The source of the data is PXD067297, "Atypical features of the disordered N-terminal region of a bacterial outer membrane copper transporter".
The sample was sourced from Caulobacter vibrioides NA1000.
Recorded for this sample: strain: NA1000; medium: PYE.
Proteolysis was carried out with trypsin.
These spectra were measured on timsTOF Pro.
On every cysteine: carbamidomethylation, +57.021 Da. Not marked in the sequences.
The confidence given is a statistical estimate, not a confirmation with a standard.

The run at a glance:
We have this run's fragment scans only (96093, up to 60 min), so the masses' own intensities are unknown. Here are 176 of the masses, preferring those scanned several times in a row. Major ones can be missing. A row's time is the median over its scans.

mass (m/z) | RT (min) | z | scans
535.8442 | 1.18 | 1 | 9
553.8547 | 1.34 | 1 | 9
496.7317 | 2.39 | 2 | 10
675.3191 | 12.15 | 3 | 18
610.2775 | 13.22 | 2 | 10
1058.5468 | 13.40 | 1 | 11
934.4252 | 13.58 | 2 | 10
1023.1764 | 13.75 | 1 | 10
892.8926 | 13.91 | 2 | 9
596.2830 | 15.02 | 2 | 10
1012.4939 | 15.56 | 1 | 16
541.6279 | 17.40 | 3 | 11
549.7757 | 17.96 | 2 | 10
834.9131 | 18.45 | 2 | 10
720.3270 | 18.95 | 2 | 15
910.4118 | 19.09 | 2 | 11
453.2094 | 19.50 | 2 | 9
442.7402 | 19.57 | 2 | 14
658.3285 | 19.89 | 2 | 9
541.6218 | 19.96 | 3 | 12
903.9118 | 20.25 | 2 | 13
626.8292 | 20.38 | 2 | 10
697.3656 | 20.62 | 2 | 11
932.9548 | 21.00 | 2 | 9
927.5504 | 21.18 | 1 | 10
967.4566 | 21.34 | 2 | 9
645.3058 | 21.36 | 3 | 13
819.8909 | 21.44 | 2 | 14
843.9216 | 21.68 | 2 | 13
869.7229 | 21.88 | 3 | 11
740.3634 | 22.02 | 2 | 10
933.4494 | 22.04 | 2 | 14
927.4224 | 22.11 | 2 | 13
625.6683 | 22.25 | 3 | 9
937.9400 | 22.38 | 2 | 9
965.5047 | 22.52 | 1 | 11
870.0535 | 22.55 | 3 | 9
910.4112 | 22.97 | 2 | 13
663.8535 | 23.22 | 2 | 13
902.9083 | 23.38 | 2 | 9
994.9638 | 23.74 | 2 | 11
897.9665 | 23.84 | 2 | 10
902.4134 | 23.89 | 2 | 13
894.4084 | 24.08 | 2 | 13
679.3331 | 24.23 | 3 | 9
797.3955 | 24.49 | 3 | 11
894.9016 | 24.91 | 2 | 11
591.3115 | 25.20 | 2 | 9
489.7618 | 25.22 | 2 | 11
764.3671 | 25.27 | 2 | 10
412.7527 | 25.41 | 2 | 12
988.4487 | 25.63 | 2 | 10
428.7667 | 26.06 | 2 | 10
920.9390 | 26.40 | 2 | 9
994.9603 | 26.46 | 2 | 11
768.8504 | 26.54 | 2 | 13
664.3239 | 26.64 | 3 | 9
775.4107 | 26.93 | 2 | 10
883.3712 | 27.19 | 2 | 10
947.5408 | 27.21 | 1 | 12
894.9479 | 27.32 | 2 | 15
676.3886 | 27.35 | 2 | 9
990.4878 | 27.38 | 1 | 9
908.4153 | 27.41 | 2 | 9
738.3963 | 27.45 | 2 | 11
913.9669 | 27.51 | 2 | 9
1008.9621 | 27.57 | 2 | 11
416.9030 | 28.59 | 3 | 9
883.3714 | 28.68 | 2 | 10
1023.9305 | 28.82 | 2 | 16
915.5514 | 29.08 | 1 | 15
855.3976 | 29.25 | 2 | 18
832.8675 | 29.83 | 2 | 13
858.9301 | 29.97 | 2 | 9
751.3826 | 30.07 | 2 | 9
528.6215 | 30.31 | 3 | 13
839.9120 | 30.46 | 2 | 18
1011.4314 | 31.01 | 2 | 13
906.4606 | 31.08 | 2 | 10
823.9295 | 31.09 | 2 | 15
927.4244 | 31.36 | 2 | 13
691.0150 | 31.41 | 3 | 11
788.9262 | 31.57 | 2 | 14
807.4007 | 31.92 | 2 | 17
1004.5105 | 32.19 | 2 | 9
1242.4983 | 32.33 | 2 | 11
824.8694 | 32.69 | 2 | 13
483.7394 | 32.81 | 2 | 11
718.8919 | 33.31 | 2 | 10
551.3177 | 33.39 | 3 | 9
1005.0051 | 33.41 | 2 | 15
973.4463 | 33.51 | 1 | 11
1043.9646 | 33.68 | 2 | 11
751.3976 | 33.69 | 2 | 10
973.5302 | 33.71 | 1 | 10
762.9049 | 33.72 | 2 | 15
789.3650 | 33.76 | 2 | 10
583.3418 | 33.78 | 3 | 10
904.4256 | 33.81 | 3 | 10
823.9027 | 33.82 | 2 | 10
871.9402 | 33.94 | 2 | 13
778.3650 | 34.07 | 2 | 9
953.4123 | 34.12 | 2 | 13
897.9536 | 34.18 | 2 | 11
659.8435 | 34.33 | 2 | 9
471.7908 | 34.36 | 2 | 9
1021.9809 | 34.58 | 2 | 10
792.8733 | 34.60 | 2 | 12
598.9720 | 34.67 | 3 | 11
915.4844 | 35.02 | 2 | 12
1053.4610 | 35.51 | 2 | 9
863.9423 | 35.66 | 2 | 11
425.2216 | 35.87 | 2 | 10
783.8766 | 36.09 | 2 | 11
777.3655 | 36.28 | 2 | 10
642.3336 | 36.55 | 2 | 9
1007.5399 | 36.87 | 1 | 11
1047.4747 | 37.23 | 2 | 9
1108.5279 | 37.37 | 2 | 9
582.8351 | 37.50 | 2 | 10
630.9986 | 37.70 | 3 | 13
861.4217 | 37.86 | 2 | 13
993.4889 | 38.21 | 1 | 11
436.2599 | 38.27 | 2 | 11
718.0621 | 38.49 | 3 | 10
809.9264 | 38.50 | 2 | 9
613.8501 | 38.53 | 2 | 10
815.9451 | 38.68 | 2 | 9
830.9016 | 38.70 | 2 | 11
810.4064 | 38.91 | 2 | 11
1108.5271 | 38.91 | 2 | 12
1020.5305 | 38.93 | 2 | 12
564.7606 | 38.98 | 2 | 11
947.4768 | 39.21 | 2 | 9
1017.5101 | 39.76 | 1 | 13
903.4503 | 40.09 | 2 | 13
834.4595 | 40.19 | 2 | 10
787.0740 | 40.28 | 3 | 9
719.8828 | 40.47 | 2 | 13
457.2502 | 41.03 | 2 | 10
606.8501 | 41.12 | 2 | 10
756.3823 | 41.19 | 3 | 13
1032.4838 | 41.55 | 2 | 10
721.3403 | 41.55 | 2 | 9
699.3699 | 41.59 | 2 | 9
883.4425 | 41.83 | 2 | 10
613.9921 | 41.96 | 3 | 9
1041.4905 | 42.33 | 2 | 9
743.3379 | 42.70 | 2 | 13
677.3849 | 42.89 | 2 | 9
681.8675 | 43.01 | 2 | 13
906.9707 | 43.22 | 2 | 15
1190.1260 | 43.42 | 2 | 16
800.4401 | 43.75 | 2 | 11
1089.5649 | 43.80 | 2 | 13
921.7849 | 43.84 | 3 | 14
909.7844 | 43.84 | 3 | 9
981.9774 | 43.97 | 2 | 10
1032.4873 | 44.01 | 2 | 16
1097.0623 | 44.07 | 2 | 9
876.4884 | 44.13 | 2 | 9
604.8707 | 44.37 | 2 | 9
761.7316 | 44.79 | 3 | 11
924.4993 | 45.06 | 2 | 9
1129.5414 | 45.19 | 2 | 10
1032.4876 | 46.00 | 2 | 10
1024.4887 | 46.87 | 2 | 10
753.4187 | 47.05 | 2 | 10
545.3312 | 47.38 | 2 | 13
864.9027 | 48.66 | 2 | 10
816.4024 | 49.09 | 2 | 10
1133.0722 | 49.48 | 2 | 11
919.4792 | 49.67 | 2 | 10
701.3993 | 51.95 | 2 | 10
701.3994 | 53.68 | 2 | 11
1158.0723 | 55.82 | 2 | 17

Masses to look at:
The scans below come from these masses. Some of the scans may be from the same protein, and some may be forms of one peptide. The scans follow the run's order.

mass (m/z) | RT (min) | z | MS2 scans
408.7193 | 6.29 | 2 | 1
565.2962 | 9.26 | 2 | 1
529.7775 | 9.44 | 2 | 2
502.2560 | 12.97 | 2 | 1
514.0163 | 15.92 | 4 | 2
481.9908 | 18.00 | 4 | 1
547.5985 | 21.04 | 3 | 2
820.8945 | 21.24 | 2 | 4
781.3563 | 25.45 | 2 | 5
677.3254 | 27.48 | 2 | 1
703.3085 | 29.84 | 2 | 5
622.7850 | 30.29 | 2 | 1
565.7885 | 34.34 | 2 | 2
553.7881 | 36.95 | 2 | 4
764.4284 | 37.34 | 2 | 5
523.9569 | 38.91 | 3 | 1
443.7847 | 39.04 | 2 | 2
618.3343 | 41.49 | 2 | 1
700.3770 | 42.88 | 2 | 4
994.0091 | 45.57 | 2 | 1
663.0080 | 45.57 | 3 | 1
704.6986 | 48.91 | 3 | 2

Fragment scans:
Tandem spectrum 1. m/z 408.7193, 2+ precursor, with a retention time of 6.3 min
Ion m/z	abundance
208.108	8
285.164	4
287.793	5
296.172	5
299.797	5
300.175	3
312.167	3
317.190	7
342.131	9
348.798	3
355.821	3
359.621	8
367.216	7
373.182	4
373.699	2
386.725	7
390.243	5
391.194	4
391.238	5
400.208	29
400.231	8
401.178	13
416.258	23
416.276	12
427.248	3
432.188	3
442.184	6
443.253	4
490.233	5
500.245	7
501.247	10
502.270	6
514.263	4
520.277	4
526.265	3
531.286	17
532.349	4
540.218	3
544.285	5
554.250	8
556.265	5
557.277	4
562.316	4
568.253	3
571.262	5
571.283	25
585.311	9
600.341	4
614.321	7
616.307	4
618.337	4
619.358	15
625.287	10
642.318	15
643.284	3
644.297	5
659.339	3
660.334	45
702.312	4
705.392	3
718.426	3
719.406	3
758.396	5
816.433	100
Best match: REDVAAR
Estimated confidence: very high
Source protein: Indole-3-glycerol phosphate synthase (trpC, B8GWP9)
Marked peaks: 317.190 (y3) | 373.182 (a3) | 400.208 (prec-NH3++) | 401.178 (b3) | 416.258 (y4) | 500.245 (b4) | 514.263 (y5-NH3) | 531.286 (y5) | 554.250 (b5-NH3) | 571.283 (b5) | 614.321 (a6) | 625.287 (b6-NH3) | 642.318 (b6) | 660.334 (y6) | 816.433 (prec)

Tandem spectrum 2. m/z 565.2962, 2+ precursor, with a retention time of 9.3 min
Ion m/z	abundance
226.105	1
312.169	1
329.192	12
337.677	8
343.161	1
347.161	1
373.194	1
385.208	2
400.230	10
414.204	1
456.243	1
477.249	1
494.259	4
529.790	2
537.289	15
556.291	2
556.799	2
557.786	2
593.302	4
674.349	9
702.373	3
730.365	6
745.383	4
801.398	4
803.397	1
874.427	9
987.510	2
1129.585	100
Best match: AALEAHHAPGR
Estimated confidence: very high
Source protein: Indole-3-glycerol phosphate synthase (trpC, B8GWP9)
Marked peaks: 312.169 (y3-NH3) | 329.192 (y3) | 337.677 (y6++) | 373.194 (y7++) | 385.208 (b4) | 400.230 (y4) | 456.243 (b5) | 494.259 (y9++) | 537.289 (y5) | 556.291 (prec-H2O++) | 593.302 (b6) | 674.349 (y6) | 730.365 (b7) | 745.383 (y7) | 801.398 (b8) | 874.427 (y8) | 987.510 (y9) | 1129.585 (prec)

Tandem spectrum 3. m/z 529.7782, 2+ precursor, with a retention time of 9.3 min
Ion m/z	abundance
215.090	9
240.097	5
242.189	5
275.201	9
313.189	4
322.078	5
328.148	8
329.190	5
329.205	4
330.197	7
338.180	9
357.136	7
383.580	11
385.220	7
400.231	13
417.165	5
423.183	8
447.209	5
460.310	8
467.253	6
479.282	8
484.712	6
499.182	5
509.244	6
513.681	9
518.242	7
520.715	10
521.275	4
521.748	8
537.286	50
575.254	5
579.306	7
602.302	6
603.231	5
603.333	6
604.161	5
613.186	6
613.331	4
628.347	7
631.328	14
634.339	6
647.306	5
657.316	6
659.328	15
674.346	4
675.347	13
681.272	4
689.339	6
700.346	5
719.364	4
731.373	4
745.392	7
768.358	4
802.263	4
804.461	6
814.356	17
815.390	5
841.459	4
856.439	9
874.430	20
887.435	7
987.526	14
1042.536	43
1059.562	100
Relative to scan 2, the neutral mass is about 71.04 Da lighter. The peaks in common include scan 2's y3, y4, y5, y6, y7, y8 and y9. Moved by the same mass: that scan's b7 to 659.328 (b6 here).
Best match: ALEAHHAPGR
Estimated confidence: very high
Source protein: Indole-3-glycerol phosphate synthase (trpC, B8GWP9)
Marked peaks: 329.190 (y3) | 400.231 (y4) | 521.275 (prec-NH3++) | 537.286 (y5) | 631.328 (a6) | 657.316 (y6-NH3) | 659.328 (b6) | 674.346 (y6) | 745.392 (y7) | 874.430 (y8) | 987.526 (y9)

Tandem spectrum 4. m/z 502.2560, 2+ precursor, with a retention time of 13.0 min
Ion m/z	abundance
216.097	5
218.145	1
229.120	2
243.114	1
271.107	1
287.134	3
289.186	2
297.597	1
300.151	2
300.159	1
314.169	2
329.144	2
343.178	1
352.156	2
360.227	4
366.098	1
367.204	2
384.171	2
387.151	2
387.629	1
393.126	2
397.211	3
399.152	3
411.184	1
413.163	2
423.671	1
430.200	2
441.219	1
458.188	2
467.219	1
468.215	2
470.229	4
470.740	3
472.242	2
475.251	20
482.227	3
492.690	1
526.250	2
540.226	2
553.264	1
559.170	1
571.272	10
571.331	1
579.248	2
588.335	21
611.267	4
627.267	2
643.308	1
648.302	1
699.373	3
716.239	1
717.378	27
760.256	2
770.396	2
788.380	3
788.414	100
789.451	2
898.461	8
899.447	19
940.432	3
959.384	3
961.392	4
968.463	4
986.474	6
Best match: SQAEIDAAAK
Estimated confidence: very high
Source protein: Indole-3-glycerol phosphate synthase (trpC, B8GWP9)
Marked peaks: 216.097 (b2) | 229.120 (ID internal) | 287.134 (b3) | 289.186 (y3) | 314.169 (AEI internal) | 329.144 (QAE internal) | 360.227 (y4) | 399.152 (b4-NH3) | 475.251 (y5) | 588.335 (y6) | 627.267 (b6-NH3) | 717.378 (y7) | 770.396 (y8-H2O) | 788.414 (y8) | 898.461 (y9-H2O) | 899.447 (y9-NH3)

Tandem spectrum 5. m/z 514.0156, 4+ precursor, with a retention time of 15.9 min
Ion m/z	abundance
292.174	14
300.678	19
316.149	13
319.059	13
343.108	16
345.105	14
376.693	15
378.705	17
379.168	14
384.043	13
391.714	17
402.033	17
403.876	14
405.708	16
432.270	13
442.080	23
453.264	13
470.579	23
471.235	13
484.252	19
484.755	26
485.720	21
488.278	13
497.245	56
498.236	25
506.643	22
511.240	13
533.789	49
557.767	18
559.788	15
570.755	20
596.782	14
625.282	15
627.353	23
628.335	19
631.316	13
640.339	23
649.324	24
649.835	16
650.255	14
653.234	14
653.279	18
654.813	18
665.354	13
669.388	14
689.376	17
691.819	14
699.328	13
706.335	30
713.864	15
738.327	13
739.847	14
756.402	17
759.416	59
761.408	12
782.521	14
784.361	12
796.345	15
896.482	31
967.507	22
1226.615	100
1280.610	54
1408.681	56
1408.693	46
Best match: QRETLQACVAHAQEAGRK
Estimated confidence: high
Source protein: PTS system, IIA component (CCNA_00240, A0A0H3C6B5)
Marked peaks: 378.705 (b6++) | 405.708 (b7-NH3++) | 484.252 (y9++) | 485.720 (b8-NH3++) | 497.245 (b4-H2O) | 498.236 (b4-NH3) | 533.789 (y10++) | 628.335 (b5) | 649.324 (y12++) | 756.402 (b6) | 759.416 (y7) | 896.482 (y8) | 967.507 (y9) | 1226.615 (y11) | 1280.610 (y12-NH3) | 1408.681 (y13-NH3)

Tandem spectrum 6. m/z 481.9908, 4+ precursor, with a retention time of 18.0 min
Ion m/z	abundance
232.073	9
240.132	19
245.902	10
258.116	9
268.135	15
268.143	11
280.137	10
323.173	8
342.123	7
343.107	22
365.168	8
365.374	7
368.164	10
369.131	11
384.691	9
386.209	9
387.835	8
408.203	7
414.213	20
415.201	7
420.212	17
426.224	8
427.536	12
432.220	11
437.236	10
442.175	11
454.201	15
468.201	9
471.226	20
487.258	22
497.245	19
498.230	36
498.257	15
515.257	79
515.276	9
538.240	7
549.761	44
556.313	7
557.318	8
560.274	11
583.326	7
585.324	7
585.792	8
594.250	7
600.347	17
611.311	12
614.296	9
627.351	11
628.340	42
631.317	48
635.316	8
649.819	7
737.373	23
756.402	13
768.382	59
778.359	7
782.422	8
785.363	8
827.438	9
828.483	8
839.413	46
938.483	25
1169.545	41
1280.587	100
Relative to scan 5, this peptide measures about 128.10 Da lighter. The peaks in common include that scan's b5 and b6. Shifted by that mass, divided by the ion's charge: scan 5's y7 to 631.317 (y6 here), y8 to 768.382 (y7 here), y9 to 839.413 (y8 here), y9++ to 420.212 (y8++ here).
Best match: QRETLQACVAHAQEAGR
Estimated confidence: very high
Source protein: PTS system, IIA component (CCNA_00240, A0A0H3C6B5)
Marked peaks: 268.143 (b2-NH3) | 384.691 (y7++) | 414.213 (b3) | 420.212 (y8++) | 432.220 (y4) | 468.201 (CVAH internal) | 497.245 (b4-H2O) | 498.230 (b4-NH3) | 515.257 (b4) | 549.761 (y10++) | 560.274 (y5) | 600.347 (a5) | 611.311 (b5-NH3) | 614.296 (y6-NH3) | 628.340 (b5) | 631.317 (y6) | 756.402 (b6) | 768.382 (y7) | 827.438 (b7) | 839.413 (y8) | 938.483 (y9) | 1169.545 (y11) | 1280.587 (y12-NH3)

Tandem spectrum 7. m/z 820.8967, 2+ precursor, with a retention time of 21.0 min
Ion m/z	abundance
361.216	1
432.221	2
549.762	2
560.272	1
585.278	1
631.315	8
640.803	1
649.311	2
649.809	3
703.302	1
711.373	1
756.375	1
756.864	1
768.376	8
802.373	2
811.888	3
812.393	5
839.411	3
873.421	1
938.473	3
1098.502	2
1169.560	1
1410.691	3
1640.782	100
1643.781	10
Compared with scan 6, the neutral mass is about 284.16 Da lighter. Recurring here: scan 6's y4, y5, y6, y7, y8, y9, y10++ and y11.
Best match: ETLQACVAHAQEAGR
Estimated confidence: very high
Source protein: PTS system, IIA component (CCNA_00240, A0A0H3C6B5)
Marked peaks: 432.221 (y4) | 549.762 (y10++) | 560.272 (y5) | 585.278 (y11++) | 631.315 (y6) | 640.803 (y12-NH3++) | 649.311 (y12++) | 649.809 (y12++ isotope) | 703.302 (b6) | 756.375 (y14++) | 768.376 (y7) | 802.373 (b7) | 811.888 (prec-H2O++) | 812.393 (prec-NH3++) | 839.411 (y8) | 873.421 (b8) | 938.473 (y9) | 1098.502 (y10) | 1169.560 (y11) | 1410.691 (y13) | 1640.782 (prec)

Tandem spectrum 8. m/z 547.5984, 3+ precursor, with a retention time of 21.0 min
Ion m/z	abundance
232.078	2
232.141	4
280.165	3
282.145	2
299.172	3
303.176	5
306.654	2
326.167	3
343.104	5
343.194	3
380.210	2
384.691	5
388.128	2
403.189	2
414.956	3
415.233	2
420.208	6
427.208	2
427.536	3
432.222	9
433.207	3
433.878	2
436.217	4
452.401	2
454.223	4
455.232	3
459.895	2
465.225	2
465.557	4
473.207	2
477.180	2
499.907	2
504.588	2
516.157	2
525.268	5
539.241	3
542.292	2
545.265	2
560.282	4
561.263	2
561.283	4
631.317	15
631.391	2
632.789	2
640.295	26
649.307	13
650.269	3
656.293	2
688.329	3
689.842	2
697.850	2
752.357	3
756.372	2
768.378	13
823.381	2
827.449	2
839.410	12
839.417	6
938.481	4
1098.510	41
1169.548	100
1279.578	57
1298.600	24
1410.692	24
Same neutral mass as scan 7, at another charge and at about the same time. The peaks in common include scan 7's y7, y8, y9, y10, y11, y12++, y13 and y14++.
Best match: ETLQACVAHAQEAGR
Estimated confidence: very high
Source protein: PTS system, IIA component (CCNA_00240, A0A0H3C6B5)
Marked peaks: 232.141 (y2) | 303.176 (y3) | 326.167 (b3-H2O) | 384.691 (y7++) | 420.208 (y8++) | 432.222 (y4) | 433.207 (y12+++) | 504.588 (y14+++) | 525.268 (b5-H2O) | 560.282 (y5) | 631.317 (y6) | 649.307 (y12++) | 756.372 (y14++) | 768.378 (y7) | 839.410 (y8) | 938.481 (y9) | 1098.510 (y10) | 1169.548 (y11) | 1410.692 (y13)

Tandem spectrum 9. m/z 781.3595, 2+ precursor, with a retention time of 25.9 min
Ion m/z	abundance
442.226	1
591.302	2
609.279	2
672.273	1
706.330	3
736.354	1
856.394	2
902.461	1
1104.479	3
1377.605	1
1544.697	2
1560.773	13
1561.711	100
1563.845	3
Best match: AICIGPEDDMERR
Estimated confidence: high
Source protein: PTS system, IIA component (CCNA_00240, A0A0H3C6B5)
Marked peaks: 591.302 (y4) | 609.279 (y10++) | 706.330 (y5) | 856.394 (b8) | 1104.479 (y9) | 1377.605 (y11) | 1561.711 (prec)

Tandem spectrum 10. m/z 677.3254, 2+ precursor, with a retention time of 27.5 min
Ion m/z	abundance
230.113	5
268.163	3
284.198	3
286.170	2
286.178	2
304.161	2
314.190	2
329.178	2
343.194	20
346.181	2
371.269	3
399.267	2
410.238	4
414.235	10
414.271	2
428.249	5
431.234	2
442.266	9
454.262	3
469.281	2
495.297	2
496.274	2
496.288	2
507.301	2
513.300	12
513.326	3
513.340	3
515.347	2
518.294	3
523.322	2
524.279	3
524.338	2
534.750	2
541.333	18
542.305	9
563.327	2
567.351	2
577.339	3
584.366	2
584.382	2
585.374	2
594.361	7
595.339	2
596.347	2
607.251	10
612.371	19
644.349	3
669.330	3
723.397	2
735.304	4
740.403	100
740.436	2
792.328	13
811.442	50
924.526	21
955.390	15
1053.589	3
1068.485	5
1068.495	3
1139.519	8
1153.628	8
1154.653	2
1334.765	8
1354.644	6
Best match: ITALYGQGMDER
Estimated confidence: high
Source protein: AraC-family transcriptional regulator (CCNA_03055, A0A0H3CBA1)
Marked peaks: 268.163 (b3-H2O) | 286.178 (b3) | 304.161 (y2) | 371.269 (a4) | 399.267 (b4) | 534.750 (y9++) | 607.251 (y5) | 735.304 (y6) | 792.328 (y7) | 955.390 (y8) | 1068.485 (y9) | 1139.519 (y10)
Looks chimeric with: VVTQLAPTPVGNR [z=2] - 346.181 (y3) | 428.249 (b4) | 541.333 (b5) | 542.305 (y5) | 612.371 (b6) | 740.403 (y7) | 811.442 (y8) | 924.526 (y9) | 1153.628 (y11)

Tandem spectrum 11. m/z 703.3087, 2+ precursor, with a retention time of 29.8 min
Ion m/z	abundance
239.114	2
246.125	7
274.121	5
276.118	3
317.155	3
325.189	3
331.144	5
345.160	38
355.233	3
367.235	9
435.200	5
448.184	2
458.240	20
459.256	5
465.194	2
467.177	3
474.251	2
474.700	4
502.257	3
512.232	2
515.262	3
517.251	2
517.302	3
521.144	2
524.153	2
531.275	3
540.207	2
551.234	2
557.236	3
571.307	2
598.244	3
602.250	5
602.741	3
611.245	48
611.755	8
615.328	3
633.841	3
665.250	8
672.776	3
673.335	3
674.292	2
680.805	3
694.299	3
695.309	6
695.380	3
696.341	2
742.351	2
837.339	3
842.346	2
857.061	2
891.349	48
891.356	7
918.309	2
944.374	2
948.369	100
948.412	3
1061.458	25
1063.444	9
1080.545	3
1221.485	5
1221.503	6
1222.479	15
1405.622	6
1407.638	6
Against scan 9, the neutral mass is about 156.10 Da lighter. Shifted by that mass: that scan's y4 to 435.200 (y3 here), y9 to 948.369 (y8 here), y11 to 1221.485 (y10 here).
Best match: AICIGPEDDMER
Estimated confidence: very high
Source protein: PTS system, IIA component (CCNA_00240, A0A0H3C6B5)
Marked peaks: 246.125 (IC-CO internal) | 274.121 (IC internal) | 331.144 (CIG internal) | 345.160 (b3) | 435.200 (y3) | 458.240 (b4) | 515.262 (b5) | 611.245 (y10++) | 665.250 (y5) | 694.299 (prec-H2O++) | 891.349 (y7) | 948.369 (y8) | 1061.458 (y9) | 1221.485 (y10)

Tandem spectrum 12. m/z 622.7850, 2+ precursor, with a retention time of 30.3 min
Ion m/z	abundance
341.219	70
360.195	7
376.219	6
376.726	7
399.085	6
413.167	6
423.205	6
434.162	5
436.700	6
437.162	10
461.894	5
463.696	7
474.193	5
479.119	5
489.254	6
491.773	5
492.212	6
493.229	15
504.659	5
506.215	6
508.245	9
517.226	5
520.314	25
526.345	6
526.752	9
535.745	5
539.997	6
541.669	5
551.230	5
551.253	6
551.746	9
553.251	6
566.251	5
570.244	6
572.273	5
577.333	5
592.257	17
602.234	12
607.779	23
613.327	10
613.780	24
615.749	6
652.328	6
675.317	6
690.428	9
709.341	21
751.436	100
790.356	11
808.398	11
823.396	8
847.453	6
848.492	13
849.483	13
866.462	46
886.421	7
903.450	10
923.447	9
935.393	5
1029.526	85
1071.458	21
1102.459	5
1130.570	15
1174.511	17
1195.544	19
Best match: TGYDVGYWQR
Estimated confidence: high
Source protein: DUF998 domain-containing protein (CCNA_02934, A0A0H3CBV9)
Marked peaks: 437.162 (b4) | 489.254 (y3) | 572.273 (y9++) | 613.780 (prec-H2O++) | 652.328 (y4) | 709.341 (y5) | 808.398 (y6) | 923.447 (y7)
Looks chimeric with: LTYDPEALPPK [z=2] - 341.219 (y3) | 493.229 (b4) | 751.436 (y7) | 790.356 (b7) | 866.462 (y8) | 903.450 (b8) | 1029.526 (y9) | 1130.570 (y10)

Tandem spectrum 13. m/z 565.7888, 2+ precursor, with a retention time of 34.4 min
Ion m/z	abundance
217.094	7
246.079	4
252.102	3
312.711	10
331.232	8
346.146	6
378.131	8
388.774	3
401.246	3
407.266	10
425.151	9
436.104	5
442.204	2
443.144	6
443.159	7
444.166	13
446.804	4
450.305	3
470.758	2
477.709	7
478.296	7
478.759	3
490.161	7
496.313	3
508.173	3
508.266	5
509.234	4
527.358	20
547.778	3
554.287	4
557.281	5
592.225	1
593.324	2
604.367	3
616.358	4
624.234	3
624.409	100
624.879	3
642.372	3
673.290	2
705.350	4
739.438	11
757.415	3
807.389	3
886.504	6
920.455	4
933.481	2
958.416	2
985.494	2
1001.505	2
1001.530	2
Best match: EDFDPPVLAK
Estimated confidence: very high
Source protein: Indole-3-glycerol phosphate synthase (trpC, B8GWP9)
Marked peaks: 312.711 (y6++) | 331.232 (y3) | 378.131 (DFD internal) | 407.266 (PPVL internal) | 527.358 (y5) | 557.281 (prec-NH3++) | 624.409 (y6) | 739.438 (y7) | 886.504 (y8) | 1001.530 (y9)

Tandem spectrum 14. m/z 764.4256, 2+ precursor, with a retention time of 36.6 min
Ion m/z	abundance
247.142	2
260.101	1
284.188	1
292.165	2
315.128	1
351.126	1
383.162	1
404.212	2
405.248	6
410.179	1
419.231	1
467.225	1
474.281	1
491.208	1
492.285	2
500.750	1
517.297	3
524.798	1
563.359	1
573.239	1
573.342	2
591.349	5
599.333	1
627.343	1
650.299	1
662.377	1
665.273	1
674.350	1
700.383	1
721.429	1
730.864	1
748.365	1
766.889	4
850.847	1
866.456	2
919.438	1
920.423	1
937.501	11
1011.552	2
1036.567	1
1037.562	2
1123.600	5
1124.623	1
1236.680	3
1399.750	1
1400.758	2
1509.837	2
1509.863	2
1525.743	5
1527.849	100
Best match: KYISVASYVLAGEK
Estimated confidence: very high
Source protein: PTS system, IIA component (CCNA_00240, A0A0H3C6B5)
Marked peaks: 292.165 (b2) | 404.212 (y4) | 405.248 (b3) | 492.285 (b4) | 517.297 (y5) | 563.359 (a5) | 573.342 (b5-H2O) | 591.349 (b5) | 599.333 (y6-NH3) | 662.377 (b6) | 700.383 (y13++) | 866.456 (y8) | 937.501 (y9) | 1011.552 (b9) | 1036.567 (y10) | 1123.600 (y11) | 1124.623 (b10) | 1236.680 (y12) | 1399.750 (y13) | 1400.758 (y13 isotope) | 1527.849 (prec)

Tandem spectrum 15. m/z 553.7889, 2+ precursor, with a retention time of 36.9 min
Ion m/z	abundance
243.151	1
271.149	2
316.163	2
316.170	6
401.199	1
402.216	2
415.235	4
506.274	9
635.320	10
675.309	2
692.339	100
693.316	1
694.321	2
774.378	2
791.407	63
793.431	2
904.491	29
Best match: AMLVGESLMR
Estimated confidence: very high
Source protein: Indole-3-glycerol phosphate synthase (trpC, B8GWP9)
Marked peaks: 316.170 (b3) | 402.216 (y3-NH3) | 415.235 (b4) | 506.274 (y4) | 635.320 (y5) | 675.309 (y6-NH3) | 692.339 (y6) | 774.378 (y7-NH3) | 791.407 (y7) | 904.491 (y8)

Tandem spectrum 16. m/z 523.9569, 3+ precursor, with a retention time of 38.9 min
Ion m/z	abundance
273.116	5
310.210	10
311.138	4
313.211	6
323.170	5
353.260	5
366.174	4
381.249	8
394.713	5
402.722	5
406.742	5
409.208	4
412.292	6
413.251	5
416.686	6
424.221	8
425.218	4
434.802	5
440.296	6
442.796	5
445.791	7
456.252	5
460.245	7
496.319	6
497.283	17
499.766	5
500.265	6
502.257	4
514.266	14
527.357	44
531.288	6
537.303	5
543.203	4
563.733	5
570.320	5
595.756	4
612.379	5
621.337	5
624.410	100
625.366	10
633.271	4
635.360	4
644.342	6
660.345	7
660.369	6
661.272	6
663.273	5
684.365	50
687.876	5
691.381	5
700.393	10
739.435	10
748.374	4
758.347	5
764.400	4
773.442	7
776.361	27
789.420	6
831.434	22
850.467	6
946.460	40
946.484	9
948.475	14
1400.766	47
Against scan 13, this peptide measures about 439.29 Da heavier. The peaks in common include scan 13's y5, y6 and y7.
Best match: GLIREDFDPPVLAK
Estimated confidence: high
Source protein: Indole-3-glycerol phosphate synthase (trpC, B8GWP9)
Marked peaks: 310.210 (PVL internal) | 381.249 (PVLA internal) | 409.208 (DPPV internal) | 412.292 (y4-H2O) | 440.296 (b4) | 527.357 (y5) | 624.410 (y6) | 684.365 (b6) | 691.381 (y12-H2O++) | 700.393 (y12++) | 739.435 (y7) | 831.434 (b7) | 946.460 (b8)

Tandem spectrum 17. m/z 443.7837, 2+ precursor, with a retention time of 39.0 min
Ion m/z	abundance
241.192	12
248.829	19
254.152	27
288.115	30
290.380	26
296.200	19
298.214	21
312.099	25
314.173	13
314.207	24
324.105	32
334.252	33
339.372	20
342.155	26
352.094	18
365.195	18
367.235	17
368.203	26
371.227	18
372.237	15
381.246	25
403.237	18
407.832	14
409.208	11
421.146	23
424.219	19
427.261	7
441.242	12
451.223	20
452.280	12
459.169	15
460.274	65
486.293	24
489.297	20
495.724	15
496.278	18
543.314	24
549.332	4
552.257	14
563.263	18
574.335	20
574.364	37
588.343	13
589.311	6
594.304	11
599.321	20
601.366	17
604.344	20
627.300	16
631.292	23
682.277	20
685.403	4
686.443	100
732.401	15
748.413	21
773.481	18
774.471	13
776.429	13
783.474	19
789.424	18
Best match: LSLIAEIK
Estimated confidence: moderate
Source protein: Indole-3-glycerol phosphate synthase (trpC, B8GWP9), if the peptide is right
Marked peaks: 296.200 (b3-H2O) | 314.207 (b3) | 371.227 (y3-H2O) | 460.274 (y4) | 686.443 (y6) | 773.481 (y7)

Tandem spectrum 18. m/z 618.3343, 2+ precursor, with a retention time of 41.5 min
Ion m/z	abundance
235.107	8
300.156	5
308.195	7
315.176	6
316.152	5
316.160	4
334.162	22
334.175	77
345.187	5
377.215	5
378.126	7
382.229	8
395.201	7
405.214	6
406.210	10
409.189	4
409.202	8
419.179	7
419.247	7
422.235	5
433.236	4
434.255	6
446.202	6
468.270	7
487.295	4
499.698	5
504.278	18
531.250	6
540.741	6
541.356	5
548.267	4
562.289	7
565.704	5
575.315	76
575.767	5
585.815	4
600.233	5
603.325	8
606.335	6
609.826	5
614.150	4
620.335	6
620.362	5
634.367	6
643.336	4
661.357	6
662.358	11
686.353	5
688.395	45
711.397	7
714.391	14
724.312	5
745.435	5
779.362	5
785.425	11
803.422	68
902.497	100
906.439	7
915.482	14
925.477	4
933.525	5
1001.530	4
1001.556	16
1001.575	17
Best match: SFVVDLAVTER
Estimated confidence: very high
Source protein: Indole-3-glycerol phosphate synthase (trpC, B8GWP9)
Marked peaks: 235.107 (b2) | 300.156 (DLA internal) | 316.160 (b3-H2O) | 334.175 (b3) | 405.214 (y3) | 504.278 (y4) | 548.267 (b5) | 575.315 (y5) | 609.826 (prec-NH3++) | 643.336 (b6-H2O) | 661.357 (b6) | 688.395 (y6) | 714.391 (b7-H2O) | 785.425 (y7-H2O) | 803.422 (y7) | 902.497 (y8) | 1001.556 (y9)

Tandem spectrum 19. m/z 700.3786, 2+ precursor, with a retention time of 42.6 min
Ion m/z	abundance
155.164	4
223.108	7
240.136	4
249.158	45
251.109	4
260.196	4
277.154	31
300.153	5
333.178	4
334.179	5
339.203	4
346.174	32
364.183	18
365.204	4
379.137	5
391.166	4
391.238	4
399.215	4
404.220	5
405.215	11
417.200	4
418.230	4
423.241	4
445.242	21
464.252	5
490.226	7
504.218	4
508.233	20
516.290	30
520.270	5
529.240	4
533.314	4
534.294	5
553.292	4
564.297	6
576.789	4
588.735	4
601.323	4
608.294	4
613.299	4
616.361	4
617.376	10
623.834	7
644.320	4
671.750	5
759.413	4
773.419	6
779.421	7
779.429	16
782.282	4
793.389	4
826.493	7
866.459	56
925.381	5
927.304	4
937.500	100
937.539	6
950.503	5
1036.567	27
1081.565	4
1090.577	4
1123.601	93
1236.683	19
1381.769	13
Compared with scan 14, the neutral mass is about 128.09 Da lighter. Recurring here: that scan's y4, y8, y9, y10, y11 and y12. Shifted by that mass: scan 14's b3 to 277.154 (b2 here), b4 to 364.183 (b3 here), b6 to 534.294 (b5 here).
Best match: YISVASYVLAGEK
Estimated confidence: very high
Source protein: PTS system, IIA component (CCNA_00240, A0A0H3C6B5)
Marked peaks: 249.158 (a2) | 277.154 (b2) | 333.178 (y3) | 346.174 (b3-H2O) | 364.183 (b3) | 404.220 (y4) | 445.242 (b4-H2O) | 516.290 (b5-H2O) | 534.294 (b5) | 553.292 (y11-H2O++) | 616.361 (y6) | 779.429 (y7) | 866.459 (y8) | 937.500 (y9) | 1036.567 (y10) | 1123.601 (y11) | 1236.683 (y12)

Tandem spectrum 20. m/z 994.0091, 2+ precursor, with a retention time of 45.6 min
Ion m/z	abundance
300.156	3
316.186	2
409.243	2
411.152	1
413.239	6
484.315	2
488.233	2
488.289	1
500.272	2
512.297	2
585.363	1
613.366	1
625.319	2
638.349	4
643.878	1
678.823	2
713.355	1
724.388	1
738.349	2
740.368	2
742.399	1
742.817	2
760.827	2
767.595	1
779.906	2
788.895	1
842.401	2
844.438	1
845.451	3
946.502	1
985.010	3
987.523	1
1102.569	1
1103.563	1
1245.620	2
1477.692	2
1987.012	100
Best match: DALLVTESGIFTHDDVVR
Estimated confidence: high
Source protein: Indole-3-glycerol phosphate synthase (trpC, B8GWP9)
Marked peaks: 300.156 (b3) | 413.239 (b4) | 488.289 (y4) | 585.363 (a6) | 613.366 (b6) | 678.823 (y12-H2O++) | 724.388 (b7-H2O) | 738.349 (y13++) | 740.368 (y6) | 742.399 (b7) | 844.438 (y15++) | 985.010 (prec-H2O++) | 1245.620 (y11) | 1987.012 (prec)

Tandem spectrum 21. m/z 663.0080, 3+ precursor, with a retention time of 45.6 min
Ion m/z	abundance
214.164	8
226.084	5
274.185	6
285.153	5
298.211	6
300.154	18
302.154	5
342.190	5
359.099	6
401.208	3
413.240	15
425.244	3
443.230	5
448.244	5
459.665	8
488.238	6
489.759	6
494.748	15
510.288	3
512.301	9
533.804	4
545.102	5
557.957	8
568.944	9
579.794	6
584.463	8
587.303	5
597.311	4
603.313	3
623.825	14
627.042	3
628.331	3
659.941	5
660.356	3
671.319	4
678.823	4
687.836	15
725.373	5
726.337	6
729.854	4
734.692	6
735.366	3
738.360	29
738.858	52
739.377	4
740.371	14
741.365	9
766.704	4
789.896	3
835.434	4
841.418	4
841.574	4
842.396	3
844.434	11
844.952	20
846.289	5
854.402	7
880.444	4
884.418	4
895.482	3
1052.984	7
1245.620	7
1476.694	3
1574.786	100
Same neutral mass as scan 20, in a different charge state and at about the same time. Shared peaks include that scan's b3, b4, y6, y11, y13++ and y15++.
Best match: DALLVTESGIFTHDDVVR
Estimated confidence: very high
Source protein: Indole-3-glycerol phosphate synthase (trpC, B8GWP9)
Marked peaks: 274.185 (y2) | 298.211 (ALL internal) | 300.154 (b3) | 302.154 (y5++) | 413.240 (b4) | 494.748 (y8++) | 512.301 (b5) | 579.794 (y10++) | 603.313 (y5) | 678.823 (y12-H2O++) | 687.836 (y12++) | 729.854 (y13-NH3++) | 738.360 (y13++) | 740.371 (y6) | 741.365 (b14-H2O++) | 835.434 (y15-H2O++) | 841.418 (y7) | 844.434 (y15++) | 1245.620 (y11) | 1574.786 (y14)

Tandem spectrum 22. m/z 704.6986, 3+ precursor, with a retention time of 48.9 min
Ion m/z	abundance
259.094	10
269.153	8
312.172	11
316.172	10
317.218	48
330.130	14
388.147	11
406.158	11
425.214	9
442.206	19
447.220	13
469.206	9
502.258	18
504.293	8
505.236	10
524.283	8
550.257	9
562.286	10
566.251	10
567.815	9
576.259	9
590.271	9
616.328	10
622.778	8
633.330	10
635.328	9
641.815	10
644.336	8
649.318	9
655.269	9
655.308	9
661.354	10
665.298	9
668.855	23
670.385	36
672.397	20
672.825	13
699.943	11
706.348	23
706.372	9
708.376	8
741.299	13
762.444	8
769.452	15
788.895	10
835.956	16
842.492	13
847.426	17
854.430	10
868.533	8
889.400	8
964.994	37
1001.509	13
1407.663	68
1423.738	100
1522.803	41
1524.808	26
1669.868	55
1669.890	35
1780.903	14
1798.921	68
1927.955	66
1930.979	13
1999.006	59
Best match: LAEEFVSAMEHVVGPQAAVK
Estimated confidence: very high
Source protein: PTS system, IIA component (CCNA_00240, A0A0H3C6B5)
Marked peaks: 259.094 (EE internal) | 317.218 (y3) | 330.130 (AEE internal) | 388.147 (EEF-H2O internal) | 406.158 (EEF internal) | 562.286 (a5) | 567.815 (y11++) | 590.271 (b5) | 622.778 (b11++) | 633.330 (y12++) | 668.855 (y13++) | 670.385 (y7) | 769.452 (y8) | 847.426 (b8) | 868.533 (y9) | 1423.738 (y14) | 1522.803 (y15) | 1669.868 (y16) | 1780.903 (y17-H2O) | 1798.921 (y17) | 1927.955 (y18) | 1999.006 (y19)

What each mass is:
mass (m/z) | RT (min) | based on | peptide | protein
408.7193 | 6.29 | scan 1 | REDVAAR | trpC
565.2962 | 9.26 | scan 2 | AALEAHHAPGR | trpC
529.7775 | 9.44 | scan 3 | ALEAHHAPGR | trpC
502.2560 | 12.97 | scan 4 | SQAEIDAAAK | trpC
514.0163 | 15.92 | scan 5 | QRETLQACVAHAQEAGRK | PTS system, IIA component (A0A0H3C6B5)
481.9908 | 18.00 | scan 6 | QRETLQACVAHAQEAGR | PTS system, IIA component (A0A0H3C6B5)
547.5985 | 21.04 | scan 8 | ETLQACVAHAQEAGR | PTS system, IIA component (A0A0H3C6B5)
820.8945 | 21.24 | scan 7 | ETLQACVAHAQEAGR | PTS system, IIA component (A0A0H3C6B5)
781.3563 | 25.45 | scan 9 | AICIGPEDDMERR | PTS system, IIA component (A0A0H3C6B5)
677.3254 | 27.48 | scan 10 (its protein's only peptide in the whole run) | ITALYGQGMDER | AraC-family transcriptional regulator (A0A0H3CBA1) (rests on one peptide)
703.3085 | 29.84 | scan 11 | AICIGPEDDMER | PTS system, IIA component (A0A0H3C6B5)
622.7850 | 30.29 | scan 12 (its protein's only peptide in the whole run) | TGYDVGYWQR | DUF998 domain-containing protein (A0A0H3CBV9) (rests on one peptide)
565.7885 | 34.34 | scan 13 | EDFDPPVLAK | trpC
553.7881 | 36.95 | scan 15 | AMLVGESLMR | trpC
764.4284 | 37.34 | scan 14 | KYISVASYVLAGEK | PTS system, IIA component (A0A0H3C6B5)
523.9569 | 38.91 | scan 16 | GLIREDFDPPVLAK | trpC
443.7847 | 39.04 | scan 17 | LSLIAEIK (uncertain) | trpC, if the peptide is right
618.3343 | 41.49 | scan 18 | SFVVDLAVTER | trpC
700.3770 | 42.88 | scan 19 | YISVASYVLAGEK | PTS system, IIA component (A0A0H3C6B5)
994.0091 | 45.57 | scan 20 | DALLVTESGIFTHDDVVR | trpC
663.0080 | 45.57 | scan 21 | DALLVTESGIFTHDDVVR | trpC
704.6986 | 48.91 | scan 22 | LAEEFVSAMEHVVGPQAAVK | PTS system, IIA component (A0A0H3C6B5)

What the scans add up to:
- Scans 1, 2, 3, 4, 13, 15, 16, 18, 20 and 21: 9 peptides of Indole-3-glycerol phosphate synthase (trpC, B8GWP9). These scans cover residues 13-19, 24-33, 43-53, 68-81, 197-207, 215-232 and 240-249 of its 262 residues. Scan 17 may belong here too.
- Scans 5, 6, 7, 8, 9, 11, 14, 19 and 22: 8 peptides of PTS system, IIA component (CCNA_00240, A0A0H3C6B5). These scans cover residues 12-44 and 105-135 of its 135 residues.